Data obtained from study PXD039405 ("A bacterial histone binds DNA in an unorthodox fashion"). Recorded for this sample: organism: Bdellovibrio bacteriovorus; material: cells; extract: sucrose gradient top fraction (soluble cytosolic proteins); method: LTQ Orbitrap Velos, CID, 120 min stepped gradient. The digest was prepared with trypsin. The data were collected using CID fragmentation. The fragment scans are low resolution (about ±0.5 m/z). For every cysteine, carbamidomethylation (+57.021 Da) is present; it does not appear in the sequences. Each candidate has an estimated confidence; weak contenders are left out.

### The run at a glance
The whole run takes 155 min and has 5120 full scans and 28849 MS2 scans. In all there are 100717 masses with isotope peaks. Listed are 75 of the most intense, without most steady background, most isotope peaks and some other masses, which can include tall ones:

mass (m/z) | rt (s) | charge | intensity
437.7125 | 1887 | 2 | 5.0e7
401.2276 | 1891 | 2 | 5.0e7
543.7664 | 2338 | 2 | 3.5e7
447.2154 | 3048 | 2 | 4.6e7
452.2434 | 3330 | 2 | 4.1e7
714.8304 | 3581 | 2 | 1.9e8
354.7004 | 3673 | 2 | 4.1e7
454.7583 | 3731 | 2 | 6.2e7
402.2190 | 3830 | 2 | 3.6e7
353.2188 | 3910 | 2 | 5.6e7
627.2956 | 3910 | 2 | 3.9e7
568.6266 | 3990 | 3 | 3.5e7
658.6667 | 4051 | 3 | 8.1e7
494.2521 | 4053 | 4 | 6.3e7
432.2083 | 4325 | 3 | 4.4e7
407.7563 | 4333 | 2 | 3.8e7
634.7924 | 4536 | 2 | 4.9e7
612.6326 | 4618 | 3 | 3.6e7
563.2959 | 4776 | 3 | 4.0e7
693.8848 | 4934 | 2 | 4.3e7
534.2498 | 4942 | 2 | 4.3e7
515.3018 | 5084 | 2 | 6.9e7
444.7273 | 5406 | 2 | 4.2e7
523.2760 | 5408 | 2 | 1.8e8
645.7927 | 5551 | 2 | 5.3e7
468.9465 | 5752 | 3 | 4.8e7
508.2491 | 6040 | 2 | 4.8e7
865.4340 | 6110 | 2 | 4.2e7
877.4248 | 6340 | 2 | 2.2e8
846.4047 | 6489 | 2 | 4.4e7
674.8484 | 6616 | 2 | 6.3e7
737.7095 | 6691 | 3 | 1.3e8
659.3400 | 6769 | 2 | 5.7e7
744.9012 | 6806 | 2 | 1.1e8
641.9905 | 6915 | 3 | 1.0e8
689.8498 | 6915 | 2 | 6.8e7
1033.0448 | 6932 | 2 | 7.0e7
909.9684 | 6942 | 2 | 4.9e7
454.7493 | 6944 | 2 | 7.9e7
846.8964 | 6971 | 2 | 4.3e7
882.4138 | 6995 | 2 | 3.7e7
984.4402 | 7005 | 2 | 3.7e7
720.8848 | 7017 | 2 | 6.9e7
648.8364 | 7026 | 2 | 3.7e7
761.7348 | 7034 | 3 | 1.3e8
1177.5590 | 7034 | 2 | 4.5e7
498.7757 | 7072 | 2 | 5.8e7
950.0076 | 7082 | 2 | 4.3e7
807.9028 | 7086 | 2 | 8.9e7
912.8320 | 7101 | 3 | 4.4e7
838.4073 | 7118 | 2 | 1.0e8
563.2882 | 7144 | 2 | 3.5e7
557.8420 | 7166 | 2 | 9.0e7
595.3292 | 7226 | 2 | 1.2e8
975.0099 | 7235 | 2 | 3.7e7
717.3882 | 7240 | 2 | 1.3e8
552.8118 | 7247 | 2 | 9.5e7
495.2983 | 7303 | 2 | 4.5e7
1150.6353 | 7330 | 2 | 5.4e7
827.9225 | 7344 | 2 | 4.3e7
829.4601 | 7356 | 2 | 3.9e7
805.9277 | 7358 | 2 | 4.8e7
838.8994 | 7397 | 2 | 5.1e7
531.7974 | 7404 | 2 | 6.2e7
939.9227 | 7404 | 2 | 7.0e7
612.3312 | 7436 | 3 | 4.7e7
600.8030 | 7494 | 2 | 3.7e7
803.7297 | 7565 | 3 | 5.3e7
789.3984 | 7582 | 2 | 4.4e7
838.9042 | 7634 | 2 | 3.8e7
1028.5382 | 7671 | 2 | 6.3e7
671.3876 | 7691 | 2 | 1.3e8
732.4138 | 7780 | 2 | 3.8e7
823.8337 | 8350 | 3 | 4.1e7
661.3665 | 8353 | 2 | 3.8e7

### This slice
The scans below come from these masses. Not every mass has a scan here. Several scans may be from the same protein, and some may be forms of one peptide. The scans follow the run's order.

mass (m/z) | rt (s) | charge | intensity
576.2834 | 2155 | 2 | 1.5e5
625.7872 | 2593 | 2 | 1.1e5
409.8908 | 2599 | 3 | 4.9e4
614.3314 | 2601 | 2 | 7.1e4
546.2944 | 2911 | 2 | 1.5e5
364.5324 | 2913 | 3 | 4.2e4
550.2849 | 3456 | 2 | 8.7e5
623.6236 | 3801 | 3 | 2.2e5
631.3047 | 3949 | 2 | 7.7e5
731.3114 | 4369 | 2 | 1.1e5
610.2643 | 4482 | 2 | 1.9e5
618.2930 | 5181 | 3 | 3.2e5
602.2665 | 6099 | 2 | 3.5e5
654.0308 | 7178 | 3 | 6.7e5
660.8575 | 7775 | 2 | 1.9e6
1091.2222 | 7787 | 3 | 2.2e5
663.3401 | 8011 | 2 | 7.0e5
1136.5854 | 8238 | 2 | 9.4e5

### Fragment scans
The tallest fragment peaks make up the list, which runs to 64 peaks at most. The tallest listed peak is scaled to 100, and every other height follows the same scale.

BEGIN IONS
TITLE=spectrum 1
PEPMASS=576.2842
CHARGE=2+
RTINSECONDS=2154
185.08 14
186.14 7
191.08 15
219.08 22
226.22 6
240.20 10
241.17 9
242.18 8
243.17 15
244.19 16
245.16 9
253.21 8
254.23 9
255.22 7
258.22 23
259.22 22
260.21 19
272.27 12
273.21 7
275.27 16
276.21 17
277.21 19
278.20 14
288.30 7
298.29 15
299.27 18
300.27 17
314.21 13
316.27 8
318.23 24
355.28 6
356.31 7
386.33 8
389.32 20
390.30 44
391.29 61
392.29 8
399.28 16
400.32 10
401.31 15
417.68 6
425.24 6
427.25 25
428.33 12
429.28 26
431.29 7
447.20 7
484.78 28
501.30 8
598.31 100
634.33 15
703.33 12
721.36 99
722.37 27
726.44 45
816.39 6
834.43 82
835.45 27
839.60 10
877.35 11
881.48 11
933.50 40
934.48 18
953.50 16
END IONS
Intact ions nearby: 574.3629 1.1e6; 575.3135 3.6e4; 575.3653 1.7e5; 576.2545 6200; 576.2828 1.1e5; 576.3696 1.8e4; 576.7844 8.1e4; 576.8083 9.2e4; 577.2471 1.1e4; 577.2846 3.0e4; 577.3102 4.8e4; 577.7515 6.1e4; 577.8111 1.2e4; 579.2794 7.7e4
Peptide: SMVISDEDKK [99%]
Protein: ATP-dependent zinc metalloprotease FtsH 1 (ftsH1, Q6MLS7)
Labelled peaks: 191.08 (a2), 219.08 (b2), 258.22 (y2-NH3), 275.27 (y2), 318.23 (b3), 390.30 (y3), 417.68 (y7^2), 431.29 (b4), 501.30 (y4-H2O), 634.33 (y5), 703.33 (y6-H2O), 721.36 (y6), 722.37 (y6 iso1), 816.39 (y7-H2O), 834.43 (y7), 835.45 (y7 iso1), 877.35 (b8), 933.50 (y8), 934.48 (y8 iso1)

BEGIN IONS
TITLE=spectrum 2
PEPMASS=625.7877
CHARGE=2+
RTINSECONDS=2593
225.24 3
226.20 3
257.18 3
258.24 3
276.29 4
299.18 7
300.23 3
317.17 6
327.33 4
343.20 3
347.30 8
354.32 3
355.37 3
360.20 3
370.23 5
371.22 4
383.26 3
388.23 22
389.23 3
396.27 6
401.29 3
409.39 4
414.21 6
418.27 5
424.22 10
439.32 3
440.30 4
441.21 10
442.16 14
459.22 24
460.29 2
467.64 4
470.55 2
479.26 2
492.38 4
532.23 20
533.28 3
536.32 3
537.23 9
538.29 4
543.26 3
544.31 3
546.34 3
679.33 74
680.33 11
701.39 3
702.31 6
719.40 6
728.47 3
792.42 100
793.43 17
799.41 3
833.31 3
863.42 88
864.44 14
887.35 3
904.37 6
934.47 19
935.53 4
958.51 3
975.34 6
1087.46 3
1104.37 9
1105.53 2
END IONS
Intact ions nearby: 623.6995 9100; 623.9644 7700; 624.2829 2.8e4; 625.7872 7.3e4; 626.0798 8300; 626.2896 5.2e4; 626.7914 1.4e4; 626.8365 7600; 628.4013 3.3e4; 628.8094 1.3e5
Peptide: DSNAAIM(ox)NAAEK [99%]
Protein: ATP-dependent zinc metalloprotease FtsH 1 (ftsH1, Q6MLS7)
Labelled peaks: 276.29 (y2), 299.18 (b3-H2O), 317.17 (b3), 347.30 (y3), 360.20 (a4), 370.23 (b4-H2O), 388.23 (b4), 389.23 (b4 iso1), 401.29 (y4-NH3), 418.27 (y4), 441.21 (b5-H2O), 442.16 (b5-NH3), 459.22 (b5), 460.29 (b5 iso1), 532.23 (y5), 533.28 (y5 iso1), 544.31 (a6), 679.33 (y6), 680.33 (y6 iso1), 701.39 (b7-H2O), 702.31 (b7-NH3), 719.40 (b7), 792.42 (y7), 793.43 (y7 iso1), 833.31 (b8), 863.42 (y8), 864.44 (y8 iso1), 887.35 (b9-NH3), 904.37 (b9), 934.47 (y9), 935.53 (y9 iso1), 958.51 (b10-NH3), 1087.46 (b11-NH3), 1104.37 (b11), 1105.53 (b11 iso1)

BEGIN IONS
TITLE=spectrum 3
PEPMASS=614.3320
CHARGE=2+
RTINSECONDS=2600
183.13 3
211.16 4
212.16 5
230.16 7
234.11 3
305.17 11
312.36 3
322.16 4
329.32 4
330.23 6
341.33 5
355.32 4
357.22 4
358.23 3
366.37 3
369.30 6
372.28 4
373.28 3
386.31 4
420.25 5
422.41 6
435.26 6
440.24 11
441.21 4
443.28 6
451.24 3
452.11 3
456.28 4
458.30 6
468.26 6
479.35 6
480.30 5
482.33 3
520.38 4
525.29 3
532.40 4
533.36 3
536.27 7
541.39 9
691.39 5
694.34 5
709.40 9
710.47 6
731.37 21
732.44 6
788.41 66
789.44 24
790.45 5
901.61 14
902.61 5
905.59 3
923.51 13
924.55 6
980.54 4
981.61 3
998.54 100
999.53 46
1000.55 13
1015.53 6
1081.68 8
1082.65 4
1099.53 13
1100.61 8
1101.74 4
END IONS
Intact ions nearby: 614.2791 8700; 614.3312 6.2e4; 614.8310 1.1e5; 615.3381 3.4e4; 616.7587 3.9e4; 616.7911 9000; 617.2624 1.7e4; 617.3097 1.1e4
Peptide: KTPLGPDVDASK [99%]
Protein: ATP-dependent zinc metalloprotease FtsH 1 (ftsH1, Q6MLS7)
Labelled peaks: 212.16 (b2-H2O), 230.16 (b2), 234.11 (y2), 305.17 (y3), 420.25 (y4), 422.41 (b4-H2O), 440.24 (b4), 441.21 (b4 iso1), 451.24 (y9^2), 479.35 (b5-H2O), 541.39 (b11^2 or y11-H2O^2), 691.39 (b7-H2O), 709.40 (b7), 731.37 (y7), 732.44 (y7 iso1), 788.41 (y8), 789.44 (y8 iso1), 901.61 (y9), 902.61 (y9 iso1), 923.51 (b9), 924.55 (b9 iso1), 980.54 (y10-H2O), 981.61 (y10-H2O iso1), 998.54 (y10), 999.53 (y10 iso1), 1081.68 (b11), 1082.65 (b11 iso1), 1099.53 (y11), 1100.61 (y11 iso1)

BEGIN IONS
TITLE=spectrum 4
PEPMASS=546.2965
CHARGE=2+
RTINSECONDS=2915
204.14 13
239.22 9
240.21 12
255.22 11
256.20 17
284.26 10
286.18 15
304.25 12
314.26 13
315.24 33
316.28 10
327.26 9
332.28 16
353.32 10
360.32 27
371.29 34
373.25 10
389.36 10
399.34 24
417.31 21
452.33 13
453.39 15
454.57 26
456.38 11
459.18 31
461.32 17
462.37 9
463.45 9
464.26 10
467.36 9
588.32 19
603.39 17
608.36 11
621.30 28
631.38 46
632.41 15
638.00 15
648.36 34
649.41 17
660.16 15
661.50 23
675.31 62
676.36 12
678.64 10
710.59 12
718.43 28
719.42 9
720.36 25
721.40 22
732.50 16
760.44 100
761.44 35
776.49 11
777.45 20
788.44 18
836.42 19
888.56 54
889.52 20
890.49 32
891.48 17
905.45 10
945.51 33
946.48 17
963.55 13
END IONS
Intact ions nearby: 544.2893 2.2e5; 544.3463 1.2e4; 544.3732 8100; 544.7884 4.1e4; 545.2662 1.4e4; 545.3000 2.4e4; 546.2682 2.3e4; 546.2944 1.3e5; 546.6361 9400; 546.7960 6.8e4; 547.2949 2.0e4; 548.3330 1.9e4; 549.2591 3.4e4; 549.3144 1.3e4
Peptide: VRDLFEQGK [99%]
Protein: ATP-dependent zinc metalloprotease FtsH 1 (ftsH1, Q6MLS7)
Labelled peaks: 204.14 (y2), 239.22 (b2-NH3), 256.20 (b2), 315.24 (y3-NH3), 332.28 (y3), 353.32 (b3-H2O), 371.29 (b3), 461.32 (y4), 608.36 (y5), 631.38 (b5), 632.41 (b5 iso1), 721.40 (y6), 760.44 (b6), 761.44 (b6 iso1), 836.42 (y7), 888.56 (b7), 889.52 (b7 iso1), 945.51 (b8), 946.48 (b8 iso1)

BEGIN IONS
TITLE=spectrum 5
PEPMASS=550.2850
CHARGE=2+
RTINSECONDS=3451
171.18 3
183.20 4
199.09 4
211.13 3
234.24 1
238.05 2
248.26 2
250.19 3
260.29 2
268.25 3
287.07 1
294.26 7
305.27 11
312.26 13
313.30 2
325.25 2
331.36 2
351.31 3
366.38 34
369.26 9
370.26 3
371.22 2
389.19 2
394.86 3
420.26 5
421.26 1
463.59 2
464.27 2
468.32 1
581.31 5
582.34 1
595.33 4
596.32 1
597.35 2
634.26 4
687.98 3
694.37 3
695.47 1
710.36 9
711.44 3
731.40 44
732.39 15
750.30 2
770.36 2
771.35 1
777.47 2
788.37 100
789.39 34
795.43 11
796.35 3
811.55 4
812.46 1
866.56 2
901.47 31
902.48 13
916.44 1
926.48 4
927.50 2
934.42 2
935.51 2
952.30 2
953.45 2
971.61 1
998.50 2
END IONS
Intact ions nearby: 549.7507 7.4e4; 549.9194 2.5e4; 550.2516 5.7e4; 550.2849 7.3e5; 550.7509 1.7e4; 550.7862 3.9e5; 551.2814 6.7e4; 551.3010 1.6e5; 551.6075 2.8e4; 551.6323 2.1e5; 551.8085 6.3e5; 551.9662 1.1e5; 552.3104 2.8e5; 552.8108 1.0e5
Compared with scan 3, the neutral mass is about 128.09 Da lighter. The peaks in common include scan 3's y3, y4, y7, y8, y9 and y10. Moved by the same mass: scan 3's b4 to 312.26 (b3 here), b7 to 581.31 (b6 here), b9 to 795.43 (b8 here), b11 to 953.45 (b10 here).
Peptide: TPLGPDVDASK [99%]
Protein: ATP-dependent zinc metalloprotease FtsH 1 (ftsH1, Q6MLS7)
Labelled peaks: 171.18 (a2), 199.09 (b2), 294.26 (b3-H2O), 305.27 (y3), 312.26 (b3), 351.31 (b4-H2O), 366.38 (y7^2), 369.26 (b4), 370.26 (b4 iso1), 394.86 (y8^2), 420.26 (y4), 421.26 (y4 iso1), 581.31 (b6), 582.34 (b6 iso1), 634.26 (y6), 731.40 (y7), 732.39 (y7 iso1), 770.36 (y8-H2O), 788.37 (y8), 789.39 (y8 iso1), 795.43 (b8), 796.35 (b8 iso1), 866.56 (b9), 901.47 (y9), 902.48 (y9 iso1), 935.51 (b10-H2O), 953.45 (b10), 998.50 (y10)

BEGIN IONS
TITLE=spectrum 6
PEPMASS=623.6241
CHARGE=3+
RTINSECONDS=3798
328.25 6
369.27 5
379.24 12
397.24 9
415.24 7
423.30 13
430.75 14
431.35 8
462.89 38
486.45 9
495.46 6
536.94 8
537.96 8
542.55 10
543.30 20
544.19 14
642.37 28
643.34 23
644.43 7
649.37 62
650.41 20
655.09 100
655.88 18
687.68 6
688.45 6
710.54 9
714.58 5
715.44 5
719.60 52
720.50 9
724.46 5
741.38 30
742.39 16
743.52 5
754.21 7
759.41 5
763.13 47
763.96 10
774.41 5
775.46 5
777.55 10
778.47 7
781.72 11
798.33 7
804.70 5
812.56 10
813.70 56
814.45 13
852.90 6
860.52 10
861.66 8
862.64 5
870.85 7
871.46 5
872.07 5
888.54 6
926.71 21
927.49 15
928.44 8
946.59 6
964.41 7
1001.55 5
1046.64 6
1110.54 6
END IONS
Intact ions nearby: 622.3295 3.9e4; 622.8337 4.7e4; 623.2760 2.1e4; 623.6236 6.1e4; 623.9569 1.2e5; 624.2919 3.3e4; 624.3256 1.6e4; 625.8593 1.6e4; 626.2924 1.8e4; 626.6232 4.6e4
Peptide: QDTSEVVGEM(ox)KPEFEK [99%]
Protein: ATP-dependent zinc metalloprotease FtsH 1 (ftsH1, Q6MLS7)
Labelled peaks: 328.25 (b3-NH3), 415.24 (b4-NH3), 423.30 (y3), 462.89 (y7^2), 543.30 (b5-H2O), 642.37 (b6-H2O), 649.37 (y5), 650.41 (y5 iso1), 655.09 (y11^2), 710.54 (y12-H2O^2), 719.60 (y12^2), 741.38 (b7-H2O), 763.13 (y13^2), 777.55 (y6), 813.70 (y14^2), 1110.54 (y9)

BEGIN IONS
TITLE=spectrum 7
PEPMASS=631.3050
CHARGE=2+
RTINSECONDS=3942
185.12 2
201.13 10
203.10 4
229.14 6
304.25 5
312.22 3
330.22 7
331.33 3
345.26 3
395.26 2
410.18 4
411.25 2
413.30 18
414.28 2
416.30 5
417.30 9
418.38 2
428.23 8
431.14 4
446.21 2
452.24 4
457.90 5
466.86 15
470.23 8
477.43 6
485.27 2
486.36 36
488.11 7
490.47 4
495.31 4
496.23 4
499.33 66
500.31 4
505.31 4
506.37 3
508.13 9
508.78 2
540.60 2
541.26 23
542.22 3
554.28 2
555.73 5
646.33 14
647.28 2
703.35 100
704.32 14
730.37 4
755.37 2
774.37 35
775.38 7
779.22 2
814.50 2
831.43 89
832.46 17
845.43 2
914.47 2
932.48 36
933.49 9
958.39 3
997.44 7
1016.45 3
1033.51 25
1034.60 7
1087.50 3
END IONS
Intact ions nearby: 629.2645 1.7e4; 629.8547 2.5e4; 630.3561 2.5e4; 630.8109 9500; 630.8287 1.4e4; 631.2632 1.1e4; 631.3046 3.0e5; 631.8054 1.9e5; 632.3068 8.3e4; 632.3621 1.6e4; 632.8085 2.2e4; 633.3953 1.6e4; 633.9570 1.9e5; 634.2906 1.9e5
Peptide: DITTGAGNDIER [99%]
Protein: ATP-dependent zinc metalloprotease FtsH 1 (ftsH1, Q6MLS7)
Labelled peaks: 201.13 (a2), 229.14 (b2), 304.25 (y2), 312.22 (b3-H2O), 330.22 (b3), 413.30 (b4-H2O), 414.28 (b4-H2O iso1), 416.30 (y8^2), 417.30 (y3), 418.38 (y3 iso1), 431.14 (b4), 466.86 (y9^2), 470.23 (b5-H2O), 488.11 (b5), 541.26 (b6-H2O), 542.22 (b6-H2O iso1), 646.33 (y5), 647.28 (y5 iso1), 703.35 (y6), 704.32 (y6 iso1), 730.37 (b8), 774.37 (y7), 775.38 (y7 iso1), 831.43 (y8), 832.46 (y8 iso1), 845.43 (b9), 914.47 (y9-H2O), 932.48 (y9), 933.49 (y9 iso1), 958.39 (b10), 1016.45 (y10-NH3), 1033.51 (y10), 1034.60 (y10 iso1), 1087.50 (b11)

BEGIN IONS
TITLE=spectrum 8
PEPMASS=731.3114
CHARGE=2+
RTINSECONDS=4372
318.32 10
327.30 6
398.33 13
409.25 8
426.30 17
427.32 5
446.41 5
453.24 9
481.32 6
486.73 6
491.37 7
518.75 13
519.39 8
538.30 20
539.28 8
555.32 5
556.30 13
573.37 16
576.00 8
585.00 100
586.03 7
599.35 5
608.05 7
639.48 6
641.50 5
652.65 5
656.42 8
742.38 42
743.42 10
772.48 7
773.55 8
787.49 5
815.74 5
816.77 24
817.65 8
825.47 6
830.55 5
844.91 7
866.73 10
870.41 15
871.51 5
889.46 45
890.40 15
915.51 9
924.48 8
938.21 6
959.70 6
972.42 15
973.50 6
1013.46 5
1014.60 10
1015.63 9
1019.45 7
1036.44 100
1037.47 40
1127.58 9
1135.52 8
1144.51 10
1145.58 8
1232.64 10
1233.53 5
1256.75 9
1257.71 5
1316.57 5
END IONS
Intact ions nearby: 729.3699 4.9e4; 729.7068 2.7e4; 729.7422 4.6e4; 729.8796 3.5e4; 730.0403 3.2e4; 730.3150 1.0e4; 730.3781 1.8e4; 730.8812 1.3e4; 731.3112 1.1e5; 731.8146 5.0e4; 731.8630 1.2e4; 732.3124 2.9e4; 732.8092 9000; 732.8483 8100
Peptide: DNPVFM(ox)GM(ox)GYGNK [99%]
Protein: ATP-dependent zinc metalloprotease FtsH 1 (ftsH1, Q6MLS7)
Labelled peaks: 318.32 (y3), 327.30 (b3), 398.33 (a4), 409.25 (b4-NH3), 426.30 (b4), 427.32 (b4 iso1), 481.32 (y4), 518.75 (y9^2), 538.30 (y5), 539.28 (y5 iso1), 555.32 (b5-H2O), 556.30 (b5-NH3), 573.37 (b5), 742.38 (y7), 743.42 (y7 iso1), 889.46 (y8), 890.40 (y8 iso1), 924.48 (b8), 1019.45 (y9-NH3), 1036.44 (y9), 1037.47 (y9 iso1), 1127.58 (b10-NH3), 1135.52 (y10), 1144.51 (b10), 1145.58 (b10 iso1), 1232.64 (y11), 1233.53 (y11 iso1)

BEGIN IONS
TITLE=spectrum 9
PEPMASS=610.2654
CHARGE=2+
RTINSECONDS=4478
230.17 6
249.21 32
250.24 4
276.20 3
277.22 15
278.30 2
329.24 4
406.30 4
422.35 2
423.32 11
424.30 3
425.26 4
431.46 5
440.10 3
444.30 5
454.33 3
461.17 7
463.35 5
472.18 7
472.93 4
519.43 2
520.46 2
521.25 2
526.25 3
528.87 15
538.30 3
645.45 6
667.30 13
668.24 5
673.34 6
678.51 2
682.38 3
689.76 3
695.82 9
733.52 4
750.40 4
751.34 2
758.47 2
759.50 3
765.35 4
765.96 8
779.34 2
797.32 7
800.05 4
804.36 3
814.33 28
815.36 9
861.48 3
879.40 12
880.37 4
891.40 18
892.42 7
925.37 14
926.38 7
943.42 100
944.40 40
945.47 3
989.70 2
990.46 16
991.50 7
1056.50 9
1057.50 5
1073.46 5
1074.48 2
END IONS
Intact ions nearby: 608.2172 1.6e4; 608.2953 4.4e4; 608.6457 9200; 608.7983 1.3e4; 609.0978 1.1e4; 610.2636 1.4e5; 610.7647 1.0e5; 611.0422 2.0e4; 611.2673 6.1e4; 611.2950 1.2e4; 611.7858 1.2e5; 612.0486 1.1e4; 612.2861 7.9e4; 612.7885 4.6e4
Peptide: YLEM(ox)EDFEK [99%]
Protein: ATP-dependent zinc metalloprotease FtsH 1 (ftsH1, Q6MLS7)
Labelled peaks: 249.21 (a2), 276.20 (y2), 277.22 (b2), 423.32 (y3), 424.30 (y3 iso1), 472.18 (y7^2), 528.87 (y8^2), 538.30 (y4), 667.30 (y5), 668.24 (y5 iso1), 682.38 (b5), 779.34 (b6-H2O), 814.33 (y6), 815.36 (y6 iso1), 925.37 (y7-H2O), 943.42 (y7), 1056.50 (y8), 1057.50 (y8 iso1), 1073.46 (b8), 1074.48 (b8 iso1)

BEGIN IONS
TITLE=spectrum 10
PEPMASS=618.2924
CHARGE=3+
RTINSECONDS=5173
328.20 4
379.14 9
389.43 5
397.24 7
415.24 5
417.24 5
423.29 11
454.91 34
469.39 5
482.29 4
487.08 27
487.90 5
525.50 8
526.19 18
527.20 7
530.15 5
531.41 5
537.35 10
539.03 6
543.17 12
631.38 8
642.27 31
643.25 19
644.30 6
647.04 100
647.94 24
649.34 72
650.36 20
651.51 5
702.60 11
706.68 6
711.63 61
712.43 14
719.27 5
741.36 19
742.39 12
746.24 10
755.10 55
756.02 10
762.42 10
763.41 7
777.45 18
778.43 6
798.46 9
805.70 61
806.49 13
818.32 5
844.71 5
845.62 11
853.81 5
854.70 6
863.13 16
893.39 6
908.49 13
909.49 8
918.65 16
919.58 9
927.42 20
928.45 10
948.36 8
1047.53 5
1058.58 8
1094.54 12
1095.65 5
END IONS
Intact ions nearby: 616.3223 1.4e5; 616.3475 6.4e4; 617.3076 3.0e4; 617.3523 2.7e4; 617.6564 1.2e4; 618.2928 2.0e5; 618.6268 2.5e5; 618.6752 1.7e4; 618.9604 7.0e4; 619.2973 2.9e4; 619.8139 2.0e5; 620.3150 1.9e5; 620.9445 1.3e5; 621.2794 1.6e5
Against scan 6, the neutral mass is about 16.00 Da lighter. Shared peaks include that scan's y3, y5 and y6. Moved by the same mass, divided by the ion's charge: scan 6's y7^2 to 454.91, y9 to 1094.54, y11^2 to 647.04, y12^2 to 711.63, y13^2 to 755.10.
Peptide: QDTSEVVGEMKPEFEK [99%]
Protein: ATP-dependent zinc metalloprotease FtsH 1 (ftsH1, Q6MLS7)
Labelled peaks: 328.20 (b3-NH3), 389.43 (y6^2), 415.24 (b4-NH3), 423.29 (y3), 454.91 (y7^2), 537.35 (y14^3), 543.17 (b5-H2O), 631.38 (y5-H2O), 642.27 (b6-H2O or b12-H2O^2), 647.04 (y11^2), 649.34 (y5), 650.36 (y5 iso1), 711.63 (y12^2), 741.36 (b7-H2O), 755.10 (y13^2), 777.45 (y6), 778.43 (y6 iso1), 805.70 (y14^2), 863.13 (y15^2), 908.49 (y7), 909.49 (y7 iso1), 927.42 (b9-H2O), 928.45 (b9-H2O iso1), 1094.54 (y9), 1095.65 (y9 iso1)

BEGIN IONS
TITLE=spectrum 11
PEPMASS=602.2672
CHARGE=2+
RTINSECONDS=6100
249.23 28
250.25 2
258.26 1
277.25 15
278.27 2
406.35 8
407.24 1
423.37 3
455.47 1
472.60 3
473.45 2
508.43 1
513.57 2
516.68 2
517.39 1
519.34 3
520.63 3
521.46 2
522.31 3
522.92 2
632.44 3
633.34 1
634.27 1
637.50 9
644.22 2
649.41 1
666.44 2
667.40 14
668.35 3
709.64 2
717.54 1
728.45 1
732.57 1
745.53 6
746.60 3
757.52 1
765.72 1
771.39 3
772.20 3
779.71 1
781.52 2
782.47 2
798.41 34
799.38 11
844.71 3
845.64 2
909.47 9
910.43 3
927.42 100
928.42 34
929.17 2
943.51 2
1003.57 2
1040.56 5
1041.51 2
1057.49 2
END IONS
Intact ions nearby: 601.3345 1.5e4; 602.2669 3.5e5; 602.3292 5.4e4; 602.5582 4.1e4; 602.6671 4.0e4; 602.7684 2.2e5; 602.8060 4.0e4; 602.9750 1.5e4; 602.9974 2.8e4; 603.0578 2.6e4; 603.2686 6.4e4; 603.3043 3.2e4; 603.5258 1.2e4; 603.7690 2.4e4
Against scan 9, the neutral mass is about 16.00 Da lighter. Shared peaks include that scan's b2, y3 and y5. Moved by the same mass: scan 9's y6 to 798.41, y7 to 927.42, y8 to 1040.56.
Peptide: YLEMEDFEK [99%]
Protein: ATP-dependent zinc metalloprotease FtsH 1 (ftsH1, Q6MLS7)
Labelled peaks: 249.23 (a2), 277.25 (b2), 423.37 (y3), 519.34 (b4-H2O), 667.40 (y5), 668.35 (y5 iso1), 798.41 (y6), 799.38 (y6 iso1), 909.47 (y7-H2O), 927.42 (y7), 1040.56 (y8), 1041.51 (y8 iso1)

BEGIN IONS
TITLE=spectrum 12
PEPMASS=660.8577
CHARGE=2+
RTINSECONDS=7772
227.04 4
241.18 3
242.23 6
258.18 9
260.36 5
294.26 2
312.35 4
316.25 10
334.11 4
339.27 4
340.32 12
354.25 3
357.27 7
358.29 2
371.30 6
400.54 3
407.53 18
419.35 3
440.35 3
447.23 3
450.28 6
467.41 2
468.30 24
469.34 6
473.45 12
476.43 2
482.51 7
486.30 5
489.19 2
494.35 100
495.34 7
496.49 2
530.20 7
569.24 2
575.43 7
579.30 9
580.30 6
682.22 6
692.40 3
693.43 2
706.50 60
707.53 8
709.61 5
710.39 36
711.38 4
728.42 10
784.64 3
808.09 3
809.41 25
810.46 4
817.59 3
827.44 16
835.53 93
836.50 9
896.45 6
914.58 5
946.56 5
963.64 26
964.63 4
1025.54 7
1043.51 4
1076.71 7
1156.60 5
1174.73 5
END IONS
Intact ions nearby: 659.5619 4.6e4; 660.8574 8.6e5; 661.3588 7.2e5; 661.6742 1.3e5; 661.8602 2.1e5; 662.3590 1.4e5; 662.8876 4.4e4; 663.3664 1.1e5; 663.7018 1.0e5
Peptide: EDLQEIVSFLK [99%]
Protein: ATP-dependent zinc metalloprotease FtsH 1 (ftsH1, Q6MLS7)
Labelled peaks: 227.04 (b2-H2O), 242.23 (y2-H2O), 260.36 (y2), 340.32 (b3-H2O), 468.30 (b4-H2O), 473.45 (y8-H2O^2), 476.43 (y4-H2O), 486.30 (b4), 494.35 (y4), 495.34 (y4 iso1), 575.43 (y5-H2O), 706.50 (y6), 707.53 (y6 iso1), 710.39 (b6-H2O), 728.42 (b6), 809.41 (b7-H2O), 817.59 (y7-H2O), 827.44 (b7), 835.53 (y7), 836.50 (y7 iso1), 896.45 (b8-H2O), 914.58 (b8), 946.56 (y8-NH3), 963.64 (y8), 964.63 (y8 iso1), 1043.51 (b9-H2O), 1076.71 (y9), 1156.60 (b10-H2O)

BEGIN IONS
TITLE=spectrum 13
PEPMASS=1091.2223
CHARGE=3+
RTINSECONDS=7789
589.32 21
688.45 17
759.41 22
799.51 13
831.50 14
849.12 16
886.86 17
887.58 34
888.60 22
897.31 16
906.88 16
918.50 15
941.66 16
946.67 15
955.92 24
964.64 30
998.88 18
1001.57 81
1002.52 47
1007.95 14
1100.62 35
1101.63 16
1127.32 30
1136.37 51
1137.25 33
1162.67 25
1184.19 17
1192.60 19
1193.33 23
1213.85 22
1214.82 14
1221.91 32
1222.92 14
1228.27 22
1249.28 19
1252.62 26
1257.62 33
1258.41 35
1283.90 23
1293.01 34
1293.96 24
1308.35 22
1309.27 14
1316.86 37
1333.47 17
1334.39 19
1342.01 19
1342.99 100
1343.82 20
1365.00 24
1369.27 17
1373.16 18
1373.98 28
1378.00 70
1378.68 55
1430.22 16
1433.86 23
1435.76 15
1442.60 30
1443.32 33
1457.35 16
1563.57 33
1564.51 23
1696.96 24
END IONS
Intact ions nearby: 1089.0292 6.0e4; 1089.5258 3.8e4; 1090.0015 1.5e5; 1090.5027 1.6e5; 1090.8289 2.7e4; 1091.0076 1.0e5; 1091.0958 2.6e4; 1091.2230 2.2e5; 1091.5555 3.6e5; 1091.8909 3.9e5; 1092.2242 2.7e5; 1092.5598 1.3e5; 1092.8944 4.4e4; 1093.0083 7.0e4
Peptide: LTQALLEYETIDGHEVDMLVNGAAVAEIEK [99%]
Protein: ATP-dependent zinc metalloprotease FtsH 1 (ftsH1, Q6MLS7)
Labelled peaks: 589.32 (y5), 688.45 (y6), 759.41 (y7), 887.58 (y9), 888.60 (y9 iso1), 906.88 (b16^2), 941.66 (y18^2), 964.64 (b17^2), 998.88 (y19^2), 1001.57 (y10), 1002.52 (y10 iso1), 1100.62 (y11), 1101.63 (y11 iso1), 1127.32 (b20-H2O^2), 1136.37 (b20^2), 1162.67 (b10), 1184.19 (b21-H2O^2), 1193.33 (b21^2), 1213.85 (y12), 1214.82 (y12 iso1), 1221.91 (b22^2), 1283.90 (b24-H2O^2), 1293.01 (b24^2), 1316.86 (y24^2), 1373.16 (y25^2), 1378.00 (b26^2), 1442.60 (b27^2), 1563.57 (b29^2)

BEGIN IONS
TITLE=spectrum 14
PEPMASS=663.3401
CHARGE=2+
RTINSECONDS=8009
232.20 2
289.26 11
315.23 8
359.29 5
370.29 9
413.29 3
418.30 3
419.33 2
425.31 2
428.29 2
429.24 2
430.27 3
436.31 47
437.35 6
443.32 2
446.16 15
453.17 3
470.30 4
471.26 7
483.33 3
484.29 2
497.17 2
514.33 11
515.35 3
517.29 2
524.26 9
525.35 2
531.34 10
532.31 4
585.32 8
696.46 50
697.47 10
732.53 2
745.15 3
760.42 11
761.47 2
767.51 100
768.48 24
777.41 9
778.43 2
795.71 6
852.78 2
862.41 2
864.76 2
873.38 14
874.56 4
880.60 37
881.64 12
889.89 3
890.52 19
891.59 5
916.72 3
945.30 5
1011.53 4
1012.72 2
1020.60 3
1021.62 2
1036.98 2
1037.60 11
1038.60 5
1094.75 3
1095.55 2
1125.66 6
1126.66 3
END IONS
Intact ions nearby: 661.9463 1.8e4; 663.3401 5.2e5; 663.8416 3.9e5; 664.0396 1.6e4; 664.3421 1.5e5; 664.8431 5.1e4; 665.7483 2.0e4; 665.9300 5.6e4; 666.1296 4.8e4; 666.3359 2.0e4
Peptide: AENMIAFLFGGR [99%]
Protein: ATP-dependent zinc metalloprotease FtsH 1 (ftsH1, Q6MLS7)
Labelled peaks: 232.20 (y2), 289.26 (y3), 315.23 (b3), 428.29 (b4-H2O), 436.31 (y4), 437.35 (y4 iso1), 446.16 (b4), 531.34 (a5 or y5-H2O), 696.46 (y6), 697.47 (y6 iso1), 760.42 (b7-NH3), 761.47 (b7-NH3 iso1), 767.51 (y7), 768.48 (y7 iso1), 777.41 (b7), 778.43 (b7 iso1), 880.60 (y8), 881.64 (y8 iso1), 890.52 (b8), 891.59 (b8 iso1), 1011.53 (y9), 1012.72 (y9 iso1), 1020.60 (b9-NH3), 1021.62 (b9-NH3 iso1), 1037.60 (b9), 1038.60 (b9 iso1), 1094.75 (b10), 1095.55 (b10 iso1), 1125.66 (y10), 1126.66 (y10 iso1)

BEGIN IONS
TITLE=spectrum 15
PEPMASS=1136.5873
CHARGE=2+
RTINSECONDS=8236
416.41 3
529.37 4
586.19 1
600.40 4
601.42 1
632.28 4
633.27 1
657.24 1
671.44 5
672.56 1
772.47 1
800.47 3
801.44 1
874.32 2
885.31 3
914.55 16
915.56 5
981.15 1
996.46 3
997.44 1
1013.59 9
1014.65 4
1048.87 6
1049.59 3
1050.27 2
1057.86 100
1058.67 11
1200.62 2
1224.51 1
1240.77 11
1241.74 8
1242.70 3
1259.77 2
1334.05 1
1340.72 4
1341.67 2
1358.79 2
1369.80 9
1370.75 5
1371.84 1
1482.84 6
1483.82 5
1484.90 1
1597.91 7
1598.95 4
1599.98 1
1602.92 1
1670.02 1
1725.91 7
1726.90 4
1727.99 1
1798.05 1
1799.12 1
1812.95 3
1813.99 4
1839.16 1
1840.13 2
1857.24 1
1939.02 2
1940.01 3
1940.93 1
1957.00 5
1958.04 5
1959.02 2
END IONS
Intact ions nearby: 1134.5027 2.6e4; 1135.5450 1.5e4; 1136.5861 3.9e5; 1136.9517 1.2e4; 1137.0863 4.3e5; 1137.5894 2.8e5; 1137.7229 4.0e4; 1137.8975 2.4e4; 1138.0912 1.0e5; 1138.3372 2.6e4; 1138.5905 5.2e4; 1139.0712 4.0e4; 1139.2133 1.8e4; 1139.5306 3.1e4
Peptide: GTPGFSGADLENLVNEAALVAAR [99%]
Protein: ATP-dependent zinc metalloprotease FtsH 1 (ftsH1, Q6MLS7)
Labelled peaks: 416.41 (y4), 529.37 (y5), 600.40 (y6), 601.42 (y6 iso1), 671.44 (y7), 672.56 (y7 iso1), 800.47 (y8), 801.44 (y8 iso1), 885.31 (b10-H2O), 914.55 (y9), 915.56 (y9 iso1), 1013.59 (y10), 1014.65 (y10 iso1), 1057.86 (y21^2), 1240.77 (y12), 1340.72 (b14-H2O), 1369.80 (y13), 1370.75 (y13 iso1), 1482.84 (y14), 1483.82 (y14 iso1), 1597.91 (y15), 1598.95 (y15 iso1), 1812.95 (y18), 1813.99 (y18 iso1), 1939.02 (b20-NH3), 1940.01 (b20-NH3 iso1)

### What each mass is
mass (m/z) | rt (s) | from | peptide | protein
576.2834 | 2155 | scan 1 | SMVISDEDKK | ftsH1
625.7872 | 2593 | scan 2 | DSNAAIM(ox)NAAEK | ftsH1
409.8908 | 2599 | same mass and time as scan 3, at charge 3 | KTPLGPDVDASK | ftsH1
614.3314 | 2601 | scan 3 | KTPLGPDVDASK | ftsH1
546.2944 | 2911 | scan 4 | VRDLFEQGK | ftsH1
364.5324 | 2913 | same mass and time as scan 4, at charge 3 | VRDLFEQGK | ftsH1
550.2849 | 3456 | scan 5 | TPLGPDVDASK | ftsH1
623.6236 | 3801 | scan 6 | QDTSEVVGEM(ox)KPEFEK | ftsH1
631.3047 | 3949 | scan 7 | DITTGAGNDIER | ftsH1
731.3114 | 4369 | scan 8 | DNPVFM(ox)GM(ox)GYGNK | ftsH1
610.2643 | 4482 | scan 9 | YLEM(ox)EDFEK | ftsH1
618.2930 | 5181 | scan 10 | QDTSEVVGEMKPEFEK | ftsH1
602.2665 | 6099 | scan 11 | YLEMEDFEK | ftsH1
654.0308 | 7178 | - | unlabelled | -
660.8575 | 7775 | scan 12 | EDLQEIVSFLK | ftsH1
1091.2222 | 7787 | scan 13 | LTQALLEYETIDGHEVDMLVNGAAVAEIEK | ftsH1
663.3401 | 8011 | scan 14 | AENMIAFLFGGR | ftsH1
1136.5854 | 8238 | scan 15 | GTPGFSGADLENLVNEAALVAAR | ftsH1

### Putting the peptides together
- Scans 1, 2, 3, 4, 5, 6, 7, 8, 9, 10, 11, 12, 13, 14 and 15: 13 peptides of ATP-dependent zinc metalloprotease FtsH 1 (ftsH1, Q6MLS7). These scans cover residues 57-72, 173-183, 244-252, 348-359, 363-385, 390-398, 411-420, 473-484, 493-504, 530-542, 583-612 and 619-630 of its 645 residues.